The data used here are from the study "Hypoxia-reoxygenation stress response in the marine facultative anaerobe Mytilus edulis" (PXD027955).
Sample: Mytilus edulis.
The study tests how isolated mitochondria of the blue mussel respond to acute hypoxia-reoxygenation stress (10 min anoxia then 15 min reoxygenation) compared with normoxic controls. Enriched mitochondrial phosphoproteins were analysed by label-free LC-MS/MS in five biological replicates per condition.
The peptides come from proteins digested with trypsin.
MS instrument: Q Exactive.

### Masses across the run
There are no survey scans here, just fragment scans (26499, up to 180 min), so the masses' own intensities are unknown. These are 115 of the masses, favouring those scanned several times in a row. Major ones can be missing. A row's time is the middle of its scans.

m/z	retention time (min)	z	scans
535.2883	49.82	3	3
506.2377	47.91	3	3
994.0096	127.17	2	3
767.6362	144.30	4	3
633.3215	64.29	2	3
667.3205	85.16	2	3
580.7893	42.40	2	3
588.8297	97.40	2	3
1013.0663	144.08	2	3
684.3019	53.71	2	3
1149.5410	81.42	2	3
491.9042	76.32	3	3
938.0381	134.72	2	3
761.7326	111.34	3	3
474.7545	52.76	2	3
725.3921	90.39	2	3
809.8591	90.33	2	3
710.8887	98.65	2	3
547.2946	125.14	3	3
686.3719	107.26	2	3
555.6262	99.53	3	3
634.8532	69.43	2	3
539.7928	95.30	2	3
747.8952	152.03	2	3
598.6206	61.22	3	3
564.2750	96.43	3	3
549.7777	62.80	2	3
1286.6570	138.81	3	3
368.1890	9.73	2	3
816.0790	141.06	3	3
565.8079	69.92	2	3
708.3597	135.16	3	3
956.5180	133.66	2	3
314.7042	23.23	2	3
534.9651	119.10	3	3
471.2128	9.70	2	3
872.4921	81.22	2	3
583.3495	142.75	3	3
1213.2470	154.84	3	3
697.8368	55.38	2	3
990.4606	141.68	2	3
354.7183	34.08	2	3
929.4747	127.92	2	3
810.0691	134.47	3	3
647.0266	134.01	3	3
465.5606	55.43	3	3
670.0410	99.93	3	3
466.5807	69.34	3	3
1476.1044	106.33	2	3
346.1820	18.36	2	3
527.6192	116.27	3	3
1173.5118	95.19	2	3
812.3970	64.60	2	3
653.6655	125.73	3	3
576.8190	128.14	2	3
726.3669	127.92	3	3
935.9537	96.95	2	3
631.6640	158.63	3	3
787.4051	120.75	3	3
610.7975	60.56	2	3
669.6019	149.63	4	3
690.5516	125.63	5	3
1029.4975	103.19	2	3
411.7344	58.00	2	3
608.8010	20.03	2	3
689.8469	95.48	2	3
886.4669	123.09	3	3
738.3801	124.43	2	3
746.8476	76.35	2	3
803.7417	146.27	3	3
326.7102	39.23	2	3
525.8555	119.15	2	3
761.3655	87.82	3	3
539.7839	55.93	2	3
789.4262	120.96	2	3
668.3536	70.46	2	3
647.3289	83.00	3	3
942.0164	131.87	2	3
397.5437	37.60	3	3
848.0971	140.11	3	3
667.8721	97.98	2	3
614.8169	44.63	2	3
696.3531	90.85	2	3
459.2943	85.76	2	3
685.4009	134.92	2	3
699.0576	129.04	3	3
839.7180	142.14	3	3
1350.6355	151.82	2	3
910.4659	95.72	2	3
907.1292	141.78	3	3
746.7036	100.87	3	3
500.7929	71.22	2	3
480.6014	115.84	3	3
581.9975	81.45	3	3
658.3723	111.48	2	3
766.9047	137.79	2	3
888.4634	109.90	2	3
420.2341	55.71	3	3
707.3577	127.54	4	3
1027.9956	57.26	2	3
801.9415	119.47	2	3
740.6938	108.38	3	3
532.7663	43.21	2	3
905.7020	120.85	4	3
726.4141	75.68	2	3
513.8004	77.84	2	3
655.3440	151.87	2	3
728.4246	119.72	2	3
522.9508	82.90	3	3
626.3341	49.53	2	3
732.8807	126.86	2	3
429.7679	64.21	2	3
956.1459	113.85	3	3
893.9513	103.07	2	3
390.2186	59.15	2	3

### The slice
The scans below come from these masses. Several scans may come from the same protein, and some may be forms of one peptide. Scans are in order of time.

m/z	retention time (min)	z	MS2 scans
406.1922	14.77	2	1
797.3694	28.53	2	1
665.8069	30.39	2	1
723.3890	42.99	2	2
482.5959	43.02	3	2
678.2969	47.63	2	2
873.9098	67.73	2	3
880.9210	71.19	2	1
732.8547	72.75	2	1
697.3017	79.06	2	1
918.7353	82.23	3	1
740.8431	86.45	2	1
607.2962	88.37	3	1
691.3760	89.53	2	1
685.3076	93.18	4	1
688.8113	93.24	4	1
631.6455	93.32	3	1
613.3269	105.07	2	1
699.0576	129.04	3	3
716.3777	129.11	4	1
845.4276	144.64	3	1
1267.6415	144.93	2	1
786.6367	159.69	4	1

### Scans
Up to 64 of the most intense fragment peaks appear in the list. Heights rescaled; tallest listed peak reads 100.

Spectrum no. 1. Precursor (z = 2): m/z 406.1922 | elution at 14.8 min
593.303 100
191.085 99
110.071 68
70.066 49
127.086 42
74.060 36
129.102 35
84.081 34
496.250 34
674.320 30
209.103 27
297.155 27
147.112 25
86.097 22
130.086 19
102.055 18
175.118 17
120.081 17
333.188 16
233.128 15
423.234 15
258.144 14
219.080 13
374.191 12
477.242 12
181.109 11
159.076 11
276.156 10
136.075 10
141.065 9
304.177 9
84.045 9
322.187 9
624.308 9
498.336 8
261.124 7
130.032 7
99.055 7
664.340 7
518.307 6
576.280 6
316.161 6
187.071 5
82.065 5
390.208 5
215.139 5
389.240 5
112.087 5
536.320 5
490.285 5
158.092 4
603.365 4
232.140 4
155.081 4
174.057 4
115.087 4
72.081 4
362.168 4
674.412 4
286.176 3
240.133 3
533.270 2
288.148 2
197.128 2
Labelled peaks: 70.07 is Imm-P | 74.06 is Imm-T | 112.09 is Imm-R-NH3 | 136.08 is Imm-Y | 155.08 is b2-CH4SO | 158.09 is y1-NH3 | 175.12 is y1 | 191.09 is a2 | 219.08 is b2 | 232.14 is y2 | 288.15 is y5-H2O++ | 297.16 is y5++ | 316.16 is y3-NH3 | 333.19 is y3 | 362.17 is int. PYT | 374.19 is precursor-CH4SO++ | 496.25 is y4 | 576.28 is y5-NH3 | 593.30 is y5 | 664.34 is y6
ID: M(ox)APYTGR
Match confidence: secure
Probable co-eluting peptide: HAITIEK (2+, m/z 406.24): 147.11 is y1 | 209.10 is b2 | 276.16 is y2 | 322.19 is b3 | 389.24 is y3 | 423.23 is b4 | 490.29 is y4 | 536.32 is b5 | 603.37 is y5

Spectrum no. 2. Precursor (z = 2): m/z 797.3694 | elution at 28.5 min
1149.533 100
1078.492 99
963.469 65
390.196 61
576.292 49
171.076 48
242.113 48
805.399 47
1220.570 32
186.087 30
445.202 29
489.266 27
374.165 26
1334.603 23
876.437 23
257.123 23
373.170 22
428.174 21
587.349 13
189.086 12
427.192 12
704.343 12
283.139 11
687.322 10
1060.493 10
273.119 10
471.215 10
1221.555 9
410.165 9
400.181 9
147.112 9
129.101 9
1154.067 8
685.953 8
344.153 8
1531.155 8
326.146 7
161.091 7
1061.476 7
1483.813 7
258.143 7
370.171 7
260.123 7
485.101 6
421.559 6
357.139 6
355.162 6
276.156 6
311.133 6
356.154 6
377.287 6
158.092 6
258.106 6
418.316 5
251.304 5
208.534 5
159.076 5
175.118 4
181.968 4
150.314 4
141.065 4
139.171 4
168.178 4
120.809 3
Labelled peaks: 129.10 is y1-H2O | 141.07 is int. SA-H2O | 147.11 is y1 | 158.09 is int. AN-CO | 159.08 is int. SA | 161.09 is a2 | 171.08 is b2-H2O | 186.09 is int. AN | 189.09 is b2 | 242.11 is b3-H2O | 257.12 is int. ANA | 258.11 is int. AAD | 258.14 is y2-H2O | 260.12 is b3 | 273.12 is int. SAN | 276.16 is y2 | 344.15 is int. SANA | 356.15 is b4-H2O | 357.14 is b4-NH3 | 373.17 is y3-NH3 | 374.17 is b4 | 390.20 is y3 | 427.19 is b5-H2O | 428.17 is b5-NH3 | 445.20 is b5 | 489.27 is y4 | 576.29 is y5 | 687.32 is y6-NH3 | 805.40 is y7 | 876.44 is y8 | 963.47 is y9 | 1060.49 is y10-H2O | 1061.48 is y10-NH3 | 1078.49 is y10 | 1149.53 is y11 | 1220.57 is y12 | 1334.60 is y13
ID: TSANAADSATQSVNEK
Match confidence: secure

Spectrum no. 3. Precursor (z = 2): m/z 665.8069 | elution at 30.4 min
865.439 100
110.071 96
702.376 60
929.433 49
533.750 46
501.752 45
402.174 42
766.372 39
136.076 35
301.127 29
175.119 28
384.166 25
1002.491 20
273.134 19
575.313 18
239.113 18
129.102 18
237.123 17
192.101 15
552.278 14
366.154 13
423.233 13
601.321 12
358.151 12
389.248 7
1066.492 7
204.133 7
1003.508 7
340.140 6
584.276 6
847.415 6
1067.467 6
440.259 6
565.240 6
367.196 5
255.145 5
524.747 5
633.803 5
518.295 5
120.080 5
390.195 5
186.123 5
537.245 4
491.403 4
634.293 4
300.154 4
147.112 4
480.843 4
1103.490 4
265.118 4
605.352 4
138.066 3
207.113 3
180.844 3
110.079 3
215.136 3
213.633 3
Labelled peaks: 110.07 is Imm-H | 136.08 is Imm-Y | 175.12 is y1 | 215.14 is int. TL | 237.12 is a2 | 239.11 is int. TH | 265.12 is b2 | 273.13 is int. HY-CO | 301.13 is int. HY | 384.17 is b3-H2O | 389.25 is y3 | 402.17 is b3 | 501.75 is y8-CH4SO++ | 518.30 is y4 | 524.75 is y8-H2O++ | 533.75 is y8++ | 537.25 is a4 | 552.28 is y9-CH4SO++ | 565.24 is b4 | 584.28 is y9++ | 633.80 is precursor-CH4SO++ | 702.38 is y6-CH4SO | 766.37 is y6 | 865.44 is y7-CH4SO | 929.43 is y7 | 1002.49 is y8-CH4SO | 1066.49 is y8
ID: YTHYTM(ox)ETLR
Match confidence: secure

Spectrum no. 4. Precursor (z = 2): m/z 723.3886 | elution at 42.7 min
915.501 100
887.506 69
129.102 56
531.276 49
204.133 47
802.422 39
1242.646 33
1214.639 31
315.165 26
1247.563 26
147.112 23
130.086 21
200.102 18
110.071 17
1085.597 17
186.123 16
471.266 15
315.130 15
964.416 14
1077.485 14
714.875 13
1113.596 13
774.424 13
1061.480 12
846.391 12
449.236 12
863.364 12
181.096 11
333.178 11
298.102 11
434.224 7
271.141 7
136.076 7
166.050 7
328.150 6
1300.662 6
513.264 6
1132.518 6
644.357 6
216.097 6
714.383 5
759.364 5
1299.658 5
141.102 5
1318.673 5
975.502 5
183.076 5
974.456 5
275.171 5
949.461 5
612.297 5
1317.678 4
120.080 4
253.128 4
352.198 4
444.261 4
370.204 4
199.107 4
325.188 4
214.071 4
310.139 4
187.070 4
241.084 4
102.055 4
Labelled peaks: 102.06 is Imm-E | 129.10 is y1-H2O | 130.09 is y1-NH3 | 136.08 is Imm-Y | 147.11 is y1 | 181.10 is int. PT-H2O | 186.12 is y2-H2O | 187.07 is int. EG | 199.11 is int. PT | 204.13 is y2 | 310.14 is int. PTE-H2O | 315.17 is b3 | 328.15 is int. PTE | 333.18 is y3 | 434.22 is y4 | 471.27 is b4 | 513.26 is y5-H2O | 531.28 is y5 | 644.36 is y6 | 714.38 is precursor-H2O++ | 714.88 is precursor-NH3++ | 774.42 is a7 | 802.42 is b7 | 887.51 is a8 | 915.50 is b8 | 975.50 is y9 | 1113.60 is b10 | 1242.65 is b11 | 1299.66 is b12 | 1300.66 is b12 isotope
ID: LSNRPAYLPTEGK
Match confidence: secure
Probable co-eluting peptide: AQDASQSFYSSQK (2+, m/z 723.83): 200.10 is b2 | 275.17 is y2 | 315.13 is b3 | 449.24 is y4 | 612.30 is y5 | 759.36 is y6 | 846.39 is y7 | 974.46 is y8 | 1061.48 is y9 | 1132.52 is y10

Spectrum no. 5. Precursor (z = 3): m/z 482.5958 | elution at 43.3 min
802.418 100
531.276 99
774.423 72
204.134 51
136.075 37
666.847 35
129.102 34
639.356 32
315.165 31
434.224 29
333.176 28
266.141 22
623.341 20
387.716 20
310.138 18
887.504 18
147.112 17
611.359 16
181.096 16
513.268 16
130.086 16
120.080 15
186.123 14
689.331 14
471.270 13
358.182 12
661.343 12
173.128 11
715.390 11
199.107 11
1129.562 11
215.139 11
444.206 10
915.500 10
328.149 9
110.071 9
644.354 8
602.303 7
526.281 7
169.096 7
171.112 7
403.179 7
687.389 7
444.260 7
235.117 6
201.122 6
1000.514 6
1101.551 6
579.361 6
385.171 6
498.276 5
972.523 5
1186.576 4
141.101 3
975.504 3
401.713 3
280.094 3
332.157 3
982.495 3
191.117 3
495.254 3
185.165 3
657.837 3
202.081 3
Same neutral mass as scan 4, at another charge. Shared peaks include scan 4's b8, y1, y2, y3, y4, y5, y6 and y9.
Labelled peaks: 129.10 is y1-H2O | 130.09 is y1-NH3 | 136.08 is Imm-Y | 141.10 is int. PA-CO | 147.11 is y1 | 169.10 is int. PA | 171.11 is int. PT-CO | 173.13 is a2 | 181.10 is int. PT-H2O | 186.12 is y2-H2O | 199.11 is int. PT | 201.12 is b2 | 202.08 is int. SN | 204.13 is y2 | 266.14 is y5++ | 310.14 is int. PTE-H2O | 315.17 is b3 | 328.15 is int. PTE | 332.16 is int. PAY | 333.18 is y3 | 358.18 is int. SNR | 385.17 is int. PTEG | 401.71 is b7++ | 434.22 is y4 | 471.27 is b4 | 513.27 is y5-H2O | 531.28 is y5 | 611.36 is a6 | 639.36 is b6 | 644.35 is y6 | 657.84 is y12-H2O++ | 666.85 is y12++ | 774.42 is a7 | 802.42 is b7 | 887.50 is a8 | 915.50 is b8 | 975.50 is y9
ID: LSNRPAYLPTEGK
Match confidence: secure

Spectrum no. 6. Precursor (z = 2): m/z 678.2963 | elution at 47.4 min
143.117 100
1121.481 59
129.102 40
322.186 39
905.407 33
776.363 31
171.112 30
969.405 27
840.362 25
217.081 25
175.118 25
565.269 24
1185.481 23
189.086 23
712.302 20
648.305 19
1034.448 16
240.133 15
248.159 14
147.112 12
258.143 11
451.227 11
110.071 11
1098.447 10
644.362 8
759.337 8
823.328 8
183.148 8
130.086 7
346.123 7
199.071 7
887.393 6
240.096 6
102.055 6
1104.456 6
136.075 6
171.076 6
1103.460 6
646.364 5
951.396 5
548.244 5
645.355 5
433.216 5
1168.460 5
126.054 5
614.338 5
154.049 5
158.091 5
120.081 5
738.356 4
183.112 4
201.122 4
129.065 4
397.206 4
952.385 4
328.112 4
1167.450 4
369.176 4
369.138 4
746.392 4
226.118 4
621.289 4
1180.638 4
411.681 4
Labelled peaks: 102.06 is Imm-E | 120.08 is Imm-F | 143.12 is a2 | 158.09 is y1-NH3 | 171.11 is b2 | 175.12 is y1 | 183.11 is int. IS-H2O | 189.09 is int. SE-CO | 199.07 is int. SE-H2O | 201.12 is int. IS | 217.08 is int. SE | 240.13 is b3-H2O | 258.14 is b3 | 322.19 is y2 | 328.11 is int. SEE-H2O | 346.12 is int. SEE | 369.18 is b4-H2O | 411.68 is y6-H2O++ | 433.22 is y3-H2O | 451.23 is y3 | 548.24 is y4-NH3 | 565.27 is y4 | 648.31 is y5-CH4SO | 712.30 is y5 | 776.36 is y6-CH4SO | 823.33 is y6-NH3 | 840.36 is y6 | 905.41 is y7-CH4SO | 951.40 is y7-H2O | 952.39 is y7-NH3 | 969.41 is y7 | 1034.45 is y8-CH4SO | 1098.45 is y8 | 1121.48 is y9-CH4SO | 1168.46 is y9-NH3 | 1185.48 is y9
ID: GISEEQM(ox)NEFR
Match confidence: secure

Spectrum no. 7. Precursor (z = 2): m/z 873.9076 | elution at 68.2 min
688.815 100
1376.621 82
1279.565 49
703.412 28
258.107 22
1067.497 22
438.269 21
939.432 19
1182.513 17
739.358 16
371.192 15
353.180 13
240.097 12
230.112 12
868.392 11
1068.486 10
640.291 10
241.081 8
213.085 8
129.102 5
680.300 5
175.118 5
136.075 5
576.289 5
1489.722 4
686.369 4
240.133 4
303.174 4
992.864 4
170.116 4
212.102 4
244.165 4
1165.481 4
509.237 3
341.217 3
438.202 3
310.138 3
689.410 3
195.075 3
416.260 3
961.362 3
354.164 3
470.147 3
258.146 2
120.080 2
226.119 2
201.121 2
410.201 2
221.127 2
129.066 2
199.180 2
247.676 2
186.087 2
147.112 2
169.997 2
Labelled peaks: 136.08 is Imm-Y | 175.12 is y1 | 213.09 is int. PD | 230.11 is a2 | 240.10 is b2-H2O | 241.08 is b2-NH3 | 258.11 is b2 | 303.17 is y2 | 310.14 is int. PPD | 353.18 is b3-H2O | 354.16 is b3-NH3 | 371.19 is b3 | 416.26 is y3 | 509.24 is int. PPDQA | 576.29 is y4 | 640.29 is y10++ | 680.30 is y11-NH3++ | 688.82 is y11++ | 739.36 is y5 | 868.39 is y6 | 939.43 is y7 | 1067.50 is y8 | 1165.48 is y9-NH3 | 1182.51 is y9 | 1279.57 is y10 | 1376.62 is y11 | 1489.72 is y12
ID: QELPPDQAEYC(cam)IQR
Match confidence: secure

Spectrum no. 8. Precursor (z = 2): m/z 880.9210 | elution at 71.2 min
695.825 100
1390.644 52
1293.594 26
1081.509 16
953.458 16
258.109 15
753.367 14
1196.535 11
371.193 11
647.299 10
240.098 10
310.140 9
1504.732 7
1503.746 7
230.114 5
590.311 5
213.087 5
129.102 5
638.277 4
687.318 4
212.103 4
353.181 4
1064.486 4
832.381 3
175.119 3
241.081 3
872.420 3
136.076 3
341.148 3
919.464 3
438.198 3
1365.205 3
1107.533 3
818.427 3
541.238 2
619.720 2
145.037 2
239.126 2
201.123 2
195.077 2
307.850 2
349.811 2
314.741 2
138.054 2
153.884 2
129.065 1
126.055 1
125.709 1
Compared with scan 7, the neutral mass is about 14.03 Da heavier. Recurring here: that scan's b2, b3 and y1. Shifted by that mass: that scan's y4 to 590.31, y5 to 753.37, y7 to 953.46, y8 to 1081.51, y9 to 1196.54.
Labelled peaks: 136.08 is Imm-Y | 175.12 is y1 | 213.09 is int. PD | 230.11 is a2 | 240.10 is b2-H2O | 241.08 is b2-NH3 | 258.11 is b2 | 310.14 is int. PPD | 341.15 is int. PDQ | 353.18 is b3-H2O | 371.19 is b3 | 438.20 is int. PPDQ | 590.31 is y4 | 638.28 is int. PPDQAE | 647.30 is y10++ | 687.32 is y11-NH3++ | 695.83 is y11++ | 753.37 is y5 | 953.46 is y7 | 1064.49 is y8-NH3 | 1081.51 is y8 | 1196.54 is y9 | 1293.59 is y10 | 1390.64 is y11
ID: QELPPDQAEYC(pam)IQR
Match confidence: favoured

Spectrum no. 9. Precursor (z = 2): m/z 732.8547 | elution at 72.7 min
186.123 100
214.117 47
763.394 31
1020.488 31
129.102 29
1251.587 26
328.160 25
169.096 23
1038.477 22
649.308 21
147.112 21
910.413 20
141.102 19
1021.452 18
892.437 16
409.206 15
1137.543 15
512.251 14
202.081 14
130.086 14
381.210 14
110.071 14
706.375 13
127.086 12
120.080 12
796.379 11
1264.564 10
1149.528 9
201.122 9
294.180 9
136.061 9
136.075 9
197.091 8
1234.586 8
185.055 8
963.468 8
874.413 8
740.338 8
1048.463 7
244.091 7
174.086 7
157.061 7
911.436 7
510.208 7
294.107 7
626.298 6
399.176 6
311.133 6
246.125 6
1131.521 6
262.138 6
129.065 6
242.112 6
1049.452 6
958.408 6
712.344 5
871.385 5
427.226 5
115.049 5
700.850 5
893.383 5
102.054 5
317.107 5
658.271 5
Labelled peaks: 110.07 is Imm-H | 120.08 is Imm-F | 129.10 is y1-H2O | 130.09 is y1-NH3 | 147.11 is y1 | 186.12 is a2 | 197.09 is b2-NH3 | 214.12 is b2 | 294.18 is y2 | 311.13 is b3-NH3 | 328.16 is b3 | 381.21 is y3 | 399.18 is int. NFH | 427.23 is b4 | 512.25 is y4 | 626.30 is y10++ | 649.31 is y5 | 796.38 is y6 | 910.41 is y7 | 1021.45 is y8-NH3 | 1038.48 is y8 | 1137.54 is y9 | 1251.59 is y10
ID: NVNVQNFHMSFK
Match confidence: secure
Probable co-eluting peptide: NSDEGAEGPSLFDK (2+, m/z 733.32): 202.08 is b2 | 262.14 is y2 | 317.11 is b3 | 409.21 is y3 | 706.38 is y6 | 763.39 is y7 | 892.44 is y8 | 963.47 is y9 | 1020.49 is y10 | 1149.53 is y11 | 1264.56 is y12

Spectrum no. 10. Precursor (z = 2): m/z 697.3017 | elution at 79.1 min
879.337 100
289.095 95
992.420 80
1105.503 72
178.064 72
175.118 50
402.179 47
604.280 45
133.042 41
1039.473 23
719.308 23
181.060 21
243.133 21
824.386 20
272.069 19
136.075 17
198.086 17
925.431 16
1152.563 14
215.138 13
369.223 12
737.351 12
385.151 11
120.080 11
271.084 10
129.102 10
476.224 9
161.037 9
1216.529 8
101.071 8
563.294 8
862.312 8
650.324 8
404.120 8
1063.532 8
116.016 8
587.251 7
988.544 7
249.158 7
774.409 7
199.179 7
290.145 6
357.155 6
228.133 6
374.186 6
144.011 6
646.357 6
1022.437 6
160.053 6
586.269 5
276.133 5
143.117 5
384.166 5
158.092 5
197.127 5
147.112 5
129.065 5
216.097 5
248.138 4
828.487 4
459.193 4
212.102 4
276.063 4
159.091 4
Labelled peaks: 101.07 is Imm-Q | 133.04 is a1 | 158.09 is y1-NH3 | 159.09 is Imm-W | 175.12 is y1 | 271.08 is b2-H2O | 272.07 is b2-NH3 | 276.06 is int. C(cam)D | 289.10 is b2 | 290.15 is y2 | 374.19 is a3 | 384.17 is b3-H2O | 385.15 is b3-NH3 | 402.18 is b3 | 404.12 is int. C(cam)DQ | 459.19 is y3-NH3 | 476.22 is y3 | 586.27 is y4-H2O | 587.25 is y4-NH3 | 604.28 is y4 | 719.31 is y5 | 862.31 is y6-NH3 | 879.34 is y6 | 992.42 is y7 | 1105.50 is y8 | 1216.53 is y9-NH3
ID: C(cam)QLIC(cam)DQWDR
Match confidence: secure
Probable co-eluting peptide: LEINTSSSPFGSR (2+, m/z 697.85): 243.13 is b2 | 563.29 is y5 | 650.32 is y6 | 737.35 is y7 | 824.39 is y8 | 925.43 is y9 | 1039.47 is y10 | 1152.56 is y11

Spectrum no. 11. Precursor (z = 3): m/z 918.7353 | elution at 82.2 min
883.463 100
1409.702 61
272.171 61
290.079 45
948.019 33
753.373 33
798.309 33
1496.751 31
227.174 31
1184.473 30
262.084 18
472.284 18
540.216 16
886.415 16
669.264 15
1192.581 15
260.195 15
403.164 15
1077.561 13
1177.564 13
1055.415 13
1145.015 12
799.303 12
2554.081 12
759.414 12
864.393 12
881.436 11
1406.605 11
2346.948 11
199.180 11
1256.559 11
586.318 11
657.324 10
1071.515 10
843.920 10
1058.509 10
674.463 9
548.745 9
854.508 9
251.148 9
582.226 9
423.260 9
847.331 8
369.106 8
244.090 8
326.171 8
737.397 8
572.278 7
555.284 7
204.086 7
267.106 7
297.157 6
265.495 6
Labelled peaks: 260.20 is y2 | 262.08 is a2 | 290.08 is b2 | 403.16 is b3 | 423.26 is y3 | 540.22 is b4 | 582.23 is int. HEEW | 669.26 is b5 | 753.37 is y6 | 798.31 is b6 | 864.39 is y7-NH3 | 881.44 is y7 | 1055.42 is b8 | 1184.47 is b9 | 1192.58 is y10-CH4SO | 1256.56 is y10
ID: C(cam)EIHEEWAEGKEDM(ox)LQSQDYLK
Match confidence: secure

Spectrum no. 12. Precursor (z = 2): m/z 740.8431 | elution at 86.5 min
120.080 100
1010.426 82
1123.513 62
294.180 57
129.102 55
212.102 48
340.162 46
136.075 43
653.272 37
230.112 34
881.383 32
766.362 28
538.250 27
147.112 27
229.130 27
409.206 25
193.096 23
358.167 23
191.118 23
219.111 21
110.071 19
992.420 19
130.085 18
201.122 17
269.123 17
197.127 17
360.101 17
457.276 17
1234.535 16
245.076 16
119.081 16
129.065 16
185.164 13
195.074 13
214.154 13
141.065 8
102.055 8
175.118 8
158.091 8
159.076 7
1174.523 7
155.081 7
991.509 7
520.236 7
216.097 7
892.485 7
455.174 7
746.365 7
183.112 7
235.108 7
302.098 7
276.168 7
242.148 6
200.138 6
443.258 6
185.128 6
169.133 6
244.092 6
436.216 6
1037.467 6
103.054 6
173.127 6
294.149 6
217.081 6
Labelled peaks: 102.06 is Imm-E | 120.08 is Imm-F | 129.07 is b2 | 129.10 is y1-H2O | 130.09 is y1-NH3 | 141.07 is int. GT-H2O | 147.11 is y1 | 159.08 is int. GT | 212.10 is b3-H2O | 214.15 is int. QI-CO | 217.08 is int. ED-CO | 230.11 is b3 | 242.15 is int. QI | 245.08 is int. ED | 276.17 is y2-H2O | 294.18 is y2 | 340.16 is b4-H2O | 358.17 is b4 | 360.10 is int. DED | 409.21 is y3 | 520.24 is y4-H2O | 538.25 is y4 | 653.27 is y5 | 766.36 is y6 | 881.38 is y7 | 992.42 is y8-H2O | 1010.43 is y8 | 1123.51 is y9 | 1234.54 is y10-NH3
ID: AGTQIEDIDEDFK
Match confidence: secure

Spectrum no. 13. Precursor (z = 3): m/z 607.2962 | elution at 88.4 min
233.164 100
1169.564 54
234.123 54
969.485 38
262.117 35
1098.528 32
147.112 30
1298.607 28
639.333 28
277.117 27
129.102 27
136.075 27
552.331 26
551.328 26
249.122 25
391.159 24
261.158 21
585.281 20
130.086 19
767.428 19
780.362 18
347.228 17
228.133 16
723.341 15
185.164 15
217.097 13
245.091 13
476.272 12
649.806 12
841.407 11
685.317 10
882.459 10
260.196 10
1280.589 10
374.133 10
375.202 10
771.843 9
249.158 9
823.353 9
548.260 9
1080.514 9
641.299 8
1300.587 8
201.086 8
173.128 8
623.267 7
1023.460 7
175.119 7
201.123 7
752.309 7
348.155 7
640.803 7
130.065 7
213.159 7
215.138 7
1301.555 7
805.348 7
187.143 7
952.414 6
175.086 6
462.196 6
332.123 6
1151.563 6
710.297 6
Labelled peaks: 129.10 is y1-H2O | 130.09 is y1-NH3 | 136.08 is Imm-Y | 147.11 is y1 | 173.13 is int. SI-CO | 201.09 is int. EA | 201.12 is int. SI | 228.13 is int. LN | 233.16 is a2 | 234.12 is int. NF-CO | 249.12 is int. FE-CO | 260.20 is y2 | 261.16 is b2 | 262.12 is int. NF | 277.12 is int. FE | 347.23 is y3 | 348.16 is int. FEA | 375.20 is b3 | 391.16 is int. NFE | 462.20 is int. NFEA | 476.27 is y4 | 585.28 is y10++ | 639.33 is y5 | 640.80 is y11-H2O++ | 641.30 is y11-NH3++ | 649.81 is y11++ | 723.34 is y12++ | 767.43 is y6 | 771.84 is b13-H2O++ | 780.36 is y13++ | 882.46 is y7 | 969.49 is y8 | 1080.51 is y9-H2O | 1098.53 is y9 | 1151.56 is y10-H2O | 1169.56 is y10 | 1280.59 is y11-H2O | 1298.61 is y11
ID: FLNFEAESDKYESIK
Match confidence: secure

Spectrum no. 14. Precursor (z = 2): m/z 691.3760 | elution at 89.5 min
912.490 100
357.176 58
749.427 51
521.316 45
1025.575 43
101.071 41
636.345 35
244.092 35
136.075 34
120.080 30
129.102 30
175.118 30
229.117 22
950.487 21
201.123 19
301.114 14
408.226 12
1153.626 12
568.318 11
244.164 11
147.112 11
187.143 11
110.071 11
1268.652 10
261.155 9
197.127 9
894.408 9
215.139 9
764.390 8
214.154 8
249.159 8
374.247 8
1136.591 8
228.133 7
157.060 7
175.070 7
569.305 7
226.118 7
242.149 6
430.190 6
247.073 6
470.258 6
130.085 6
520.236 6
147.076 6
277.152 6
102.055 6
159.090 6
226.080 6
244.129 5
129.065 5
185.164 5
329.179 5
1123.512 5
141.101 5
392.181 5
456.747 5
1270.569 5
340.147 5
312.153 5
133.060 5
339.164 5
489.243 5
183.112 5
Labelled peaks: 101.07 is Imm-Q | 120.08 is Imm-F | 136.08 is Imm-Y | 175.12 is y1 | 201.12 is a2 | 214.15 is int. QL-CO | 229.12 is b2 | 242.15 is int. QL | 244.09 is int. DQ | 249.16 is int. LY-CO | 277.15 is int. LY | 329.18 is a3 | 339.16 is b3-H2O | 340.15 is b3-NH3 | 357.18 is b3 | 374.25 is y3 | 392.18 is int. YLD | 456.75 is y7++ | 470.26 is b4 | 520.24 is int. DQLY | 521.32 is y4 | 568.32 is y9-H2O++ | 636.35 is y5 | 749.43 is y6 | 912.49 is y7 | 1025.58 is y8 | 1136.59 is y9-NH3 | 1153.63 is y9 | 1268.65 is y10
ID: IDQLYLDFAKR
Match confidence: secure

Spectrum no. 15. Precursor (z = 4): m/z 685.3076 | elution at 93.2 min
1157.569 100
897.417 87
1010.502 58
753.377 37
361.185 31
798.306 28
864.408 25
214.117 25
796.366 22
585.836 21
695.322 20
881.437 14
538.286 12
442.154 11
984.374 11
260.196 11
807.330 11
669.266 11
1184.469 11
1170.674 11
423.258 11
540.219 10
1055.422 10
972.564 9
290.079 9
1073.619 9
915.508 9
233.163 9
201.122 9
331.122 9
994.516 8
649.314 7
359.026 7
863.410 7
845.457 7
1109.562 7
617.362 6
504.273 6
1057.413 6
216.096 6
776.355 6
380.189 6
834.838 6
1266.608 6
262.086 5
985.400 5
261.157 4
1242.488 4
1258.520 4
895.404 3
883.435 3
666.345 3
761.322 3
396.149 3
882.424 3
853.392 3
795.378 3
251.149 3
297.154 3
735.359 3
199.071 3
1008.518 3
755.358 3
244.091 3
Relative to scan 11, this peptide measures about 15.98 Da lighter. The peaks in common include that scan's b5, b6, b8, b9, y2, y3, y6 and y7.
Labelled peaks: 260.20 is y2 | 262.09 is a2 | 290.08 is b2 | 331.12 is int. SQD | 380.19 is int. EIH | 396.15 is int. HEE | 423.26 is y3 | 538.29 is y4 | 540.22 is b4 | 649.31 is y5-NH3 | 666.35 is y5 | 669.27 is b5 | 735.36 is y6-H2O | 753.38 is y6 | 798.31 is b6 | 807.33 is b13++ | 864.41 is y7-NH3 | 881.44 is y7 | 994.52 is y8 | 1055.42 is b8 | 1184.47 is b9
ID: C(cam)EIHEEWAEGKEDMLQSQDYLK
Match confidence: secure

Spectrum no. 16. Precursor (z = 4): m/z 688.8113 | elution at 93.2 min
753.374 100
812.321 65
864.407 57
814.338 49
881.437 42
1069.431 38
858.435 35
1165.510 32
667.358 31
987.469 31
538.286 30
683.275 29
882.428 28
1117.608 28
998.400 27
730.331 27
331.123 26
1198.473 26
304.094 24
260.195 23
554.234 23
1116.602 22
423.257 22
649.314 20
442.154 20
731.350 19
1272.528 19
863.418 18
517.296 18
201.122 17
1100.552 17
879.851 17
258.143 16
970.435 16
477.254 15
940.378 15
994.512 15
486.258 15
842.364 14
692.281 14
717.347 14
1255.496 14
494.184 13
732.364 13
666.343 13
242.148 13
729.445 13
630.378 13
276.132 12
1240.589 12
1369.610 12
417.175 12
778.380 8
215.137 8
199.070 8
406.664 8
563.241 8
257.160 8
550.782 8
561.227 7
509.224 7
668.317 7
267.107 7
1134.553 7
Against scan 15, this peptide measures about 14.01 Da heavier. The peaks in common include that scan's y2, y3, y4, y5, y6, y7 and y8. Moved by the same mass: that scan's b2 to 304.09, b4 to 554.23, b5 to 683.28, b6 to 812.32, b8 to 1069.43.
Labelled peaks: 242.15 is int. LQ | 258.14 is int. KE | 260.20 is y2 | 267.11 is int. HE | 304.09 is b2 | 331.12 is int. SQD | 406.66 is b6++ | 417.18 is b3 | 423.26 is y3 | 494.18 is int. SQDY | 538.29 is y4 | 554.23 is b4 | 649.31 is y5-NH3 | 666.34 is y5 | 683.28 is b5 | 753.37 is y6 | 812.32 is b6 | 814.34 is b13++ | 863.42 is y7-H2O | 864.41 is y7-NH3 | 879.85 is b14++ | 881.44 is y7 | 994.51 is y8 | 998.40 is b7 | 1069.43 is b8 | 1198.47 is b9 | 1240.59 is y10 | 1255.50 is b10 | 1369.61 is y11
ID: C(cam)E(me)IHEEWAEGKEDMLQSQDYLK
Match confidence: probable

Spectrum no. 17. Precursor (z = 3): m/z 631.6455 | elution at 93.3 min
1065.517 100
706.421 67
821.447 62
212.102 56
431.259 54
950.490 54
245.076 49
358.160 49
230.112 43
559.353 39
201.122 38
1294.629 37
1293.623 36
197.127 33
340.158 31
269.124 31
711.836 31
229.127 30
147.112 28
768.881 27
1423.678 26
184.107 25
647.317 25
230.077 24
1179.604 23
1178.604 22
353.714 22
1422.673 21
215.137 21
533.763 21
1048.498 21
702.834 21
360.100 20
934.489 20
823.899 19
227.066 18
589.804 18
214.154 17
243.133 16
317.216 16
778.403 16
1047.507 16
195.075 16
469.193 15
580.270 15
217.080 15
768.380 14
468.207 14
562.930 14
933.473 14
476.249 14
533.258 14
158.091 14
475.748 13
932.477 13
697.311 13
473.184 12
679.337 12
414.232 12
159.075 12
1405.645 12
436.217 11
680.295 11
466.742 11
Compared with scan 12, the neutral mass is about 412.24 Da heavier. The peaks in common include scan 12's b3 and y1. Shifted by that mass: scan 12's y2 to 706.42 (y6 here), y3 to 821.45 (y7 here), y4 to 950.49 (y8 here), y5 to 1065.52 (y9 here), y6 to 1178.60 (y10 here).
Labelled peaks: 147.11 is y1 | 159.08 is int. GT | 212.10 is b3-H2O | 215.14 is int. IE-CO | 217.08 is int. ED-CO | 227.07 is int. ED-H2O | 230.11 is b3 | 243.13 is int. IE | 245.08 is int. ED | 317.22 is y3 | 340.16 is b4-H2O | 353.71 is y6++ | 358.16 is int. IED | 360.10 is int. DED | 414.23 is y4-NH3 | 431.26 is y4 | 466.74 is y8-H2O++ | 473.18 is int. EDID | 475.75 is y8++ | 476.25 is y8++ isotope | 533.26 is y9++ | 559.35 is y5 | 589.80 is y10++ | 647.32 is y11++ | 697.31 is b7-H2O | 702.83 is y12-H2O++ | 706.42 is y6 | 711.84 is y12++ | 768.38 is y13++ | 821.45 is y7 | 823.90 is y14-NH3++ | 932.48 is y8-H2O | 933.47 is y8-H2O isotope | 950.49 is y8 | 1047.51 is y9-H2O | 1048.50 is y9-NH3 | 1065.52 is y9 | 1178.60 is y10 | 1179.60 is y10 isotope | 1293.62 is y11 | 1294.63 is y11 isotope | 1405.65 is y12-NH3 | 1422.67 is y12 | 1423.68 is y12 isotope
ID: AGTQIEDIDEDFKNGLK
Match confidence: secure
Probable co-eluting peptide: DNVGVVVFGNDK (2+, m/z 631.82): 230.08 is b2 | 580.27 is y5 | 679.34 is y6 | 778.40 is y7 | 934.49 is y9

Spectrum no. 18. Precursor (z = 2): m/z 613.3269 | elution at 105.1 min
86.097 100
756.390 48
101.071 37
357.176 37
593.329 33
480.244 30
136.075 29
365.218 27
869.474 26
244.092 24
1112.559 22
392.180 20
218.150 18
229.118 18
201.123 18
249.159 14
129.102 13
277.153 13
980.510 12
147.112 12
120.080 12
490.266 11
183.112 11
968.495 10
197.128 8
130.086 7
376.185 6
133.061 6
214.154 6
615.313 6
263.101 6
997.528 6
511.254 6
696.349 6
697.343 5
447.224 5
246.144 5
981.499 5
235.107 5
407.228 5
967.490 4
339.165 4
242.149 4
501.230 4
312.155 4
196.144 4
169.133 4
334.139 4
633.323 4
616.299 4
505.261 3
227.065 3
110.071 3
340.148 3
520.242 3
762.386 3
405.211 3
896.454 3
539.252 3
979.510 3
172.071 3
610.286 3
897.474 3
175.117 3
Compared with scan 14, this peptide measures about 156.10 Da lighter. The peaks in common include that scan's b2 and b3. Moved by the same mass: scan 14's y3 to 218.15 (y2 here), y4 to 365.22 (y3 here), y5 to 480.24 (y4 here), y6 to 593.33 (y5 here), y7 to 756.39 (y6 here).
Labelled peaks: 86.10 is Imm-L/I | 101.07 is Imm-Q | 120.08 is Imm-F | 129.10 is y1-H2O | 130.09 is y1-NH3 | 136.08 is Imm-Y | 147.11 is y1 | 201.12 is a2 | 214.15 is int. QL-CO | 218.15 is y2 | 229.12 is b2 | 235.11 is int. DF-CO | 242.15 is int. QL | 244.09 is int. DQ | 249.16 is int. LY-CO | 263.10 is int. DF | 277.15 is int. LY | 334.14 is int. DFA | 339.17 is b3-H2O | 340.15 is b3-NH3 | 357.18 is b3 | 365.22 is y3 | 376.19 is int. LDF | 392.18 is int. YLD | 405.21 is int. QLY | 447.22 is int. LDFA | 480.24 is y4 | 490.27 is y8-H2O++ | 505.26 is int. LYLD | 520.24 is int. DQLY | 539.25 is int. YLDF | 593.33 is y5 | 615.31 is b5-H2O | 616.30 is b5-NH3 | 633.32 is b5 | 756.39 is y6 | 869.47 is y7 | 980.51 is y8-NH3 | 997.53 is y8 | 1112.56 is y9
ID: IDQLYLDFAK
Match confidence: secure

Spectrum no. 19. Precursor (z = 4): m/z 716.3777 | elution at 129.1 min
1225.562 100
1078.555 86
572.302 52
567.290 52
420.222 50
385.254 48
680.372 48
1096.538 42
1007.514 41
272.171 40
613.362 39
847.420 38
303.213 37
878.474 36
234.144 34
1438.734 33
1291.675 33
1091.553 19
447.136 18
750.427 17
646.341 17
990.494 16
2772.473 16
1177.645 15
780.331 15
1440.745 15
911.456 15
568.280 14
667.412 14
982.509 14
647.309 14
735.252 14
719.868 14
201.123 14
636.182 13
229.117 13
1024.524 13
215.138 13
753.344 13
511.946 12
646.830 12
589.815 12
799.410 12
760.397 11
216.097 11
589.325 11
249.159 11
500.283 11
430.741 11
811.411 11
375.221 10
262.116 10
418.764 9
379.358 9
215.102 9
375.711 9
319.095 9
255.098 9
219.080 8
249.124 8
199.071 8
Labelled peaks: 201.12 is b2 | 216.10 is int. NT | 229.12 is int. LD | 262.12 is int. FN | 272.17 is y2 | 375.71 is y6++ | 385.25 is y3 | 430.74 is y7-H2O++ | 500.28 is y4 | 572.30 is b5 | 589.33 is y10++ | 613.36 is y5 | 646.34 is y11++ | 719.87 is y12++ | 750.43 is y6 | 878.47 is y7 | 990.49 is y8-NH3 | 1007.51 is y8 | 1078.56 is y9 | 1177.65 is y10 | 1291.68 is y11 | 1438.73 is y12
ID: LSKENPLENLNTAFNVAEQHLDIPR
Match confidence: secure

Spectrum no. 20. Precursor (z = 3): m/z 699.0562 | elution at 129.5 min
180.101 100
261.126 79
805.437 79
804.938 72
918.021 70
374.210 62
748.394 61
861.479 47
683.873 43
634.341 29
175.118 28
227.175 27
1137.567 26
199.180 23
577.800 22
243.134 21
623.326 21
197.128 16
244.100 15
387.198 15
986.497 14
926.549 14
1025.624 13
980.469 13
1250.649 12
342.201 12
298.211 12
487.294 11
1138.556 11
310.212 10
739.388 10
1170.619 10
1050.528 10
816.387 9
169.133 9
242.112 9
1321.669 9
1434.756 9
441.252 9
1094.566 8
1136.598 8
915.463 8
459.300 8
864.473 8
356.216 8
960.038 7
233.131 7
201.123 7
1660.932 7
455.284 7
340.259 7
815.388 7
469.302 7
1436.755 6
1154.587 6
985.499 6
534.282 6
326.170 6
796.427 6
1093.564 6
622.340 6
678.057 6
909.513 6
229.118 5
Labelled peaks: 175.12 is y1 | 197.13 is b2-CH4SO | 199.18 is int. LL-CO | 201.12 is int. IS | 227.18 is int. LL | 229.12 is int. EV | 233.13 is a2 | 243.13 is int. LE | 261.13 is b2 | 310.21 is b3-CH4SO | 340.26 is int. LLL | 342.20 is int. LEV | 356.22 is int. LLE | 374.21 is b3 | 387.20 is y3 | 441.25 is y7++ | 455.28 is int. LLEV | 459.30 is a4 | 469.30 is int. LLLE | 487.29 is b4 | 534.28 is y9++ | 577.80 is y10++ | 622.34 is y5-H2O | 623.33 is y5-NH3 | 634.34 is y11++ | 683.87 is y12++ | 739.39 is y13-H2O++ | 748.39 is y13++ | 796.43 is y14-NH3++ | 804.94 is y14++ | 805.44 is y14++ isotope | 861.48 is y15++ | 864.47 is y7-NH3 | 909.51 is y16-NH3++ | 918.02 is y16++ | 1050.53 is y9-NH3 | 1137.57 is y10-NH3 | 1154.59 is y10 | 1250.65 is y11-NH3
ID: LM(ox)LLLEVISGEQLPRPDR
Match confidence: secure

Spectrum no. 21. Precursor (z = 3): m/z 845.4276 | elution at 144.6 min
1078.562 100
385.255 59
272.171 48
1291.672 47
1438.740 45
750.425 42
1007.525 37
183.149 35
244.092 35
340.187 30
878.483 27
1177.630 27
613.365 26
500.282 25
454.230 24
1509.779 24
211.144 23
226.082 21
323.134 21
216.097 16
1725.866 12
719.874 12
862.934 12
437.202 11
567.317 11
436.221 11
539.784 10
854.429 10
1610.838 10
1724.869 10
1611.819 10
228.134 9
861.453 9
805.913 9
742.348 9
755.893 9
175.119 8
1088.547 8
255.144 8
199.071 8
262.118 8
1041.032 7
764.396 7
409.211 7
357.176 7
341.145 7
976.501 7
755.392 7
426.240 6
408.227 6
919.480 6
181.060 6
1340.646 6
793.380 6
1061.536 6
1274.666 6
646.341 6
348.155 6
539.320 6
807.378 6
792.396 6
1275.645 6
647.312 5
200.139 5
Relative to scan 19, this peptide measures about 328.22 Da lighter. Shared peaks include that scan's y7, y8, y9, y10, y11, y11++, y12 and y12++.
Labelled peaks: 175.12 is y1 | 183.15 is int. PL-CO | 200.14 is int. NL-CO | 211.14 is int. PL | 216.10 is a2 | 226.08 is b2-H2O | 228.13 is int. NL | 244.09 is b2 | 255.14 is y2-NH3 | 262.12 is int. FN | 272.17 is y2 | 323.13 is b3-H2O | 340.19 is int. PLE | 341.15 is b3 | 357.18 is int. LEN | 385.26 is y3 | 436.22 is b4-H2O | 437.20 is b4-NH3 | 454.23 is b4 | 500.28 is y4 | 539.78 is y9++ | 567.32 is int. PLENL | 613.37 is y5 | 646.34 is y11++ | 719.87 is y12++ | 750.43 is y6 | 755.39 is y13++ | 755.89 is y13++ isotope | 764.40 is y20+++ | 805.91 is y14++ | 854.43 is y15-NH3++ | 861.45 is y7-NH3 | 862.93 is y15++ | 878.48 is y7 | 919.48 is y16++ | 976.50 is y17++ | 1007.53 is y8 | 1061.54 is y9-NH3 | 1078.56 is y9 | 1177.63 is y10 | 1291.67 is y11 | 1438.74 is y12 | 1509.78 is y13 | 1610.84 is y14 | 1724.87 is y15 | 1725.87 is y15 isotope
ID: ENPLENLNTAFNVAEQHLDIPR
Match confidence: secure

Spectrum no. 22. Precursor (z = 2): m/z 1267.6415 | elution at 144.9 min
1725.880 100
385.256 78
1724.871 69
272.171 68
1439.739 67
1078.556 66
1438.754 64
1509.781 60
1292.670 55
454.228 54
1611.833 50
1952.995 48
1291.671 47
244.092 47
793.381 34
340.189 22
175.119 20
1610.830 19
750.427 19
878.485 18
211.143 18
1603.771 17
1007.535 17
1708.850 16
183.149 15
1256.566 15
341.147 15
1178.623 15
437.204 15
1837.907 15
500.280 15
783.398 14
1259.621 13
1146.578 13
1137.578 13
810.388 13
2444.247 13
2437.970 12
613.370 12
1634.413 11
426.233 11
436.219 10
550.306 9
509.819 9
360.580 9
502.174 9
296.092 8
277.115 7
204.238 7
Same neutral mass as scan 21, in a different charge state and at about the same time. Recurring here: scan 21's y7, y8, y9, y11, y12, y13, y14 and y15.
Labelled peaks: 175.12 is y1 | 183.15 is int. PL-CO | 211.14 is int. PL | 244.09 is b2 | 272.17 is y2 | 340.19 is int. PLE | 341.15 is b3 | 385.26 is y3 | 426.23 is a4 | 436.22 is b4-H2O | 437.20 is b4-NH3 | 454.23 is b4 | 500.28 is y4 | 613.37 is y5 | 750.43 is y6 | 793.38 is b7-NH3 | 810.39 is b7 | 878.49 is y7 | 1007.54 is y8 | 1078.56 is y9 | 1137.58 is y20-NH3++ | 1291.67 is y11 | 1292.67 is y11 isotope | 1438.75 is y12 | 1509.78 is y13 | 1610.83 is y14 | 1724.87 is y15 | 1725.88 is y15 isotope
ID: ENPLENLNTAFNVAEQHLDIPR
Match confidence: secure

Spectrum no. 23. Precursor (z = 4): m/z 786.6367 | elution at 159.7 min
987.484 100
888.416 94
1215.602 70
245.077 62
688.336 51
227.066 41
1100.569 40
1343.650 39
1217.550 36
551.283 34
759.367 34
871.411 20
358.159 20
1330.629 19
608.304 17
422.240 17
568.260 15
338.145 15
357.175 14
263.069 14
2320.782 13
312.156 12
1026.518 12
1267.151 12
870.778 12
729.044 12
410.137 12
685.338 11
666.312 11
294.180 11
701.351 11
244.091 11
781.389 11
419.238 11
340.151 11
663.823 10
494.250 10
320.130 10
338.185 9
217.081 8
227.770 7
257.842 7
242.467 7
Labelled peaks: 217.08 is a2 | 227.07 is b2-H2O | 244.09 is int. QD | 245.08 is b2 | 263.07 is int. DM(ox) | 294.18 is y2 | 338.15 is int. EAH | 340.15 is b3-H2O | 357.18 is int. IQD | 358.16 is b3 | 410.14 is int. DM(ox)F | 422.24 is y3 | 494.25 is y8++ | 551.28 is y4 | 568.26 is b5-H2O | 608.30 is y10++ | 663.82 is y11-NH3++ | 688.34 is y5 | 759.37 is y6 | 888.42 is y7 | 987.48 is y8 | 1026.52 is y17++ | 1100.57 is y9 | 1215.60 is y10 | 1343.65 is y11
ID: EDLLDM(ox)FIVHSIEEIQDLVEAHEQFK
Match confidence: secure

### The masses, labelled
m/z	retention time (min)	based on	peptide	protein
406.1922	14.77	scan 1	M(ox)APYTGR	F-actin cross-linking protein (A0A8S3Q5J1)
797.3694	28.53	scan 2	TSANAADSATQSVNEK	Dynamin N-terminal domain-containing protein (A0A8S3SIR4)
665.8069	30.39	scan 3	YTHYTM(ox)ETLR	F-actin cross-linking protein (A0A8S3Q5J1)
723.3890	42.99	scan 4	LSNRPAYLPTEGK	F-actin cross-linking protein (A0A8S3Q5J1)
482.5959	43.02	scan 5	LSNRPAYLPTEGK	F-actin cross-linking protein (A0A8S3Q5J1)
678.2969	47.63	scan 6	GISEEQM(ox)NEFR	F-actin cross-linking protein (A0A8S3Q5J1)
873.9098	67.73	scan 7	QELPPDQAEYC(cam)IQR	F-actin cross-linking protein (A0A8S3Q5J1)
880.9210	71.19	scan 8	QELPPDQAEYC(pam)IQR (uncertain)	F-actin cross-linking protein (A0A8S3Q5J1), if the peptide is right
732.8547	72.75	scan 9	NVNVQNFHMSFK	F-actin cross-linking protein (A0A8S3Q5J1)
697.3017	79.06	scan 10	C(cam)QLIC(cam)DQWDR	F-actin cross-linking protein (A0A8S3Q5J1)
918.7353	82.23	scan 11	C(cam)EIHEEWAEGKEDM(ox)LQSQDYLK	F-actin cross-linking protein (A0A8S3Q5J1)
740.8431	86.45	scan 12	AGTQIEDIDEDFK	F-actin cross-linking protein (A0A8S3Q5J1)
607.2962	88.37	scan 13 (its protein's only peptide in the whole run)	FLNFEAESDKYESIK	Zinc finger FYVE domain-containing protein 21 (A0A8S3SX17) (rests on one peptide)
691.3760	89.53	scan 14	IDQLYLDFAKR	F-actin cross-linking protein (A0A8S3Q5J1)
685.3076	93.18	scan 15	C(cam)EIHEEWAEGKEDMLQSQDYLK	F-actin cross-linking protein (A0A8S3Q5J1)
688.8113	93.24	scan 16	C(cam)E(me)IHEEWAEGKEDMLQSQDYLK	F-actin cross-linking protein (A0A8S3Q5J1)
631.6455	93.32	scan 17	AGTQIEDIDEDFKNGLK	F-actin cross-linking protein (A0A8S3Q5J1)
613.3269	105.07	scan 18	IDQLYLDFAK	F-actin cross-linking protein (A0A8S3Q5J1)
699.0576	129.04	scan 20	LM(ox)LLLEVISGEQLPRPDR	F-actin cross-linking protein (A0A8S3Q5J1)
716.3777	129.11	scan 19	LSKENPLENLNTAFNVAEQHLDIPR	F-actin cross-linking protein (A0A8S3Q5J1)
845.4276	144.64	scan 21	ENPLENLNTAFNVAEQHLDIPR	F-actin cross-linking protein (A0A8S3Q5J1)
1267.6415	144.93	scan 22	ENPLENLNTAFNVAEQHLDIPR	F-actin cross-linking protein (A0A8S3Q5J1)
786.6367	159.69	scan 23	EDLLDM(ox)FIVHSIEEIQDLVEAHEQFK	F-actin cross-linking protein (A0A8S3Q5J1)

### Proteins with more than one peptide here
- Scans 1, 3, 4, 5, 6, 7, 9, 10, 11, 12, 14, 15, 16, 17, 18, 19, 20, 21, 22 and 23: 16 peptides of F-actin cross-linking protein (MEDL_7186, A0A8S3Q5J1). These scans cover residues 45-79, 160-171, 193-217, 344-356, 400-421, 473-482, 504-514, 527-552, 701-710, 738-748 and 846-866 of its 888 residues. Scan 8 may belong here too.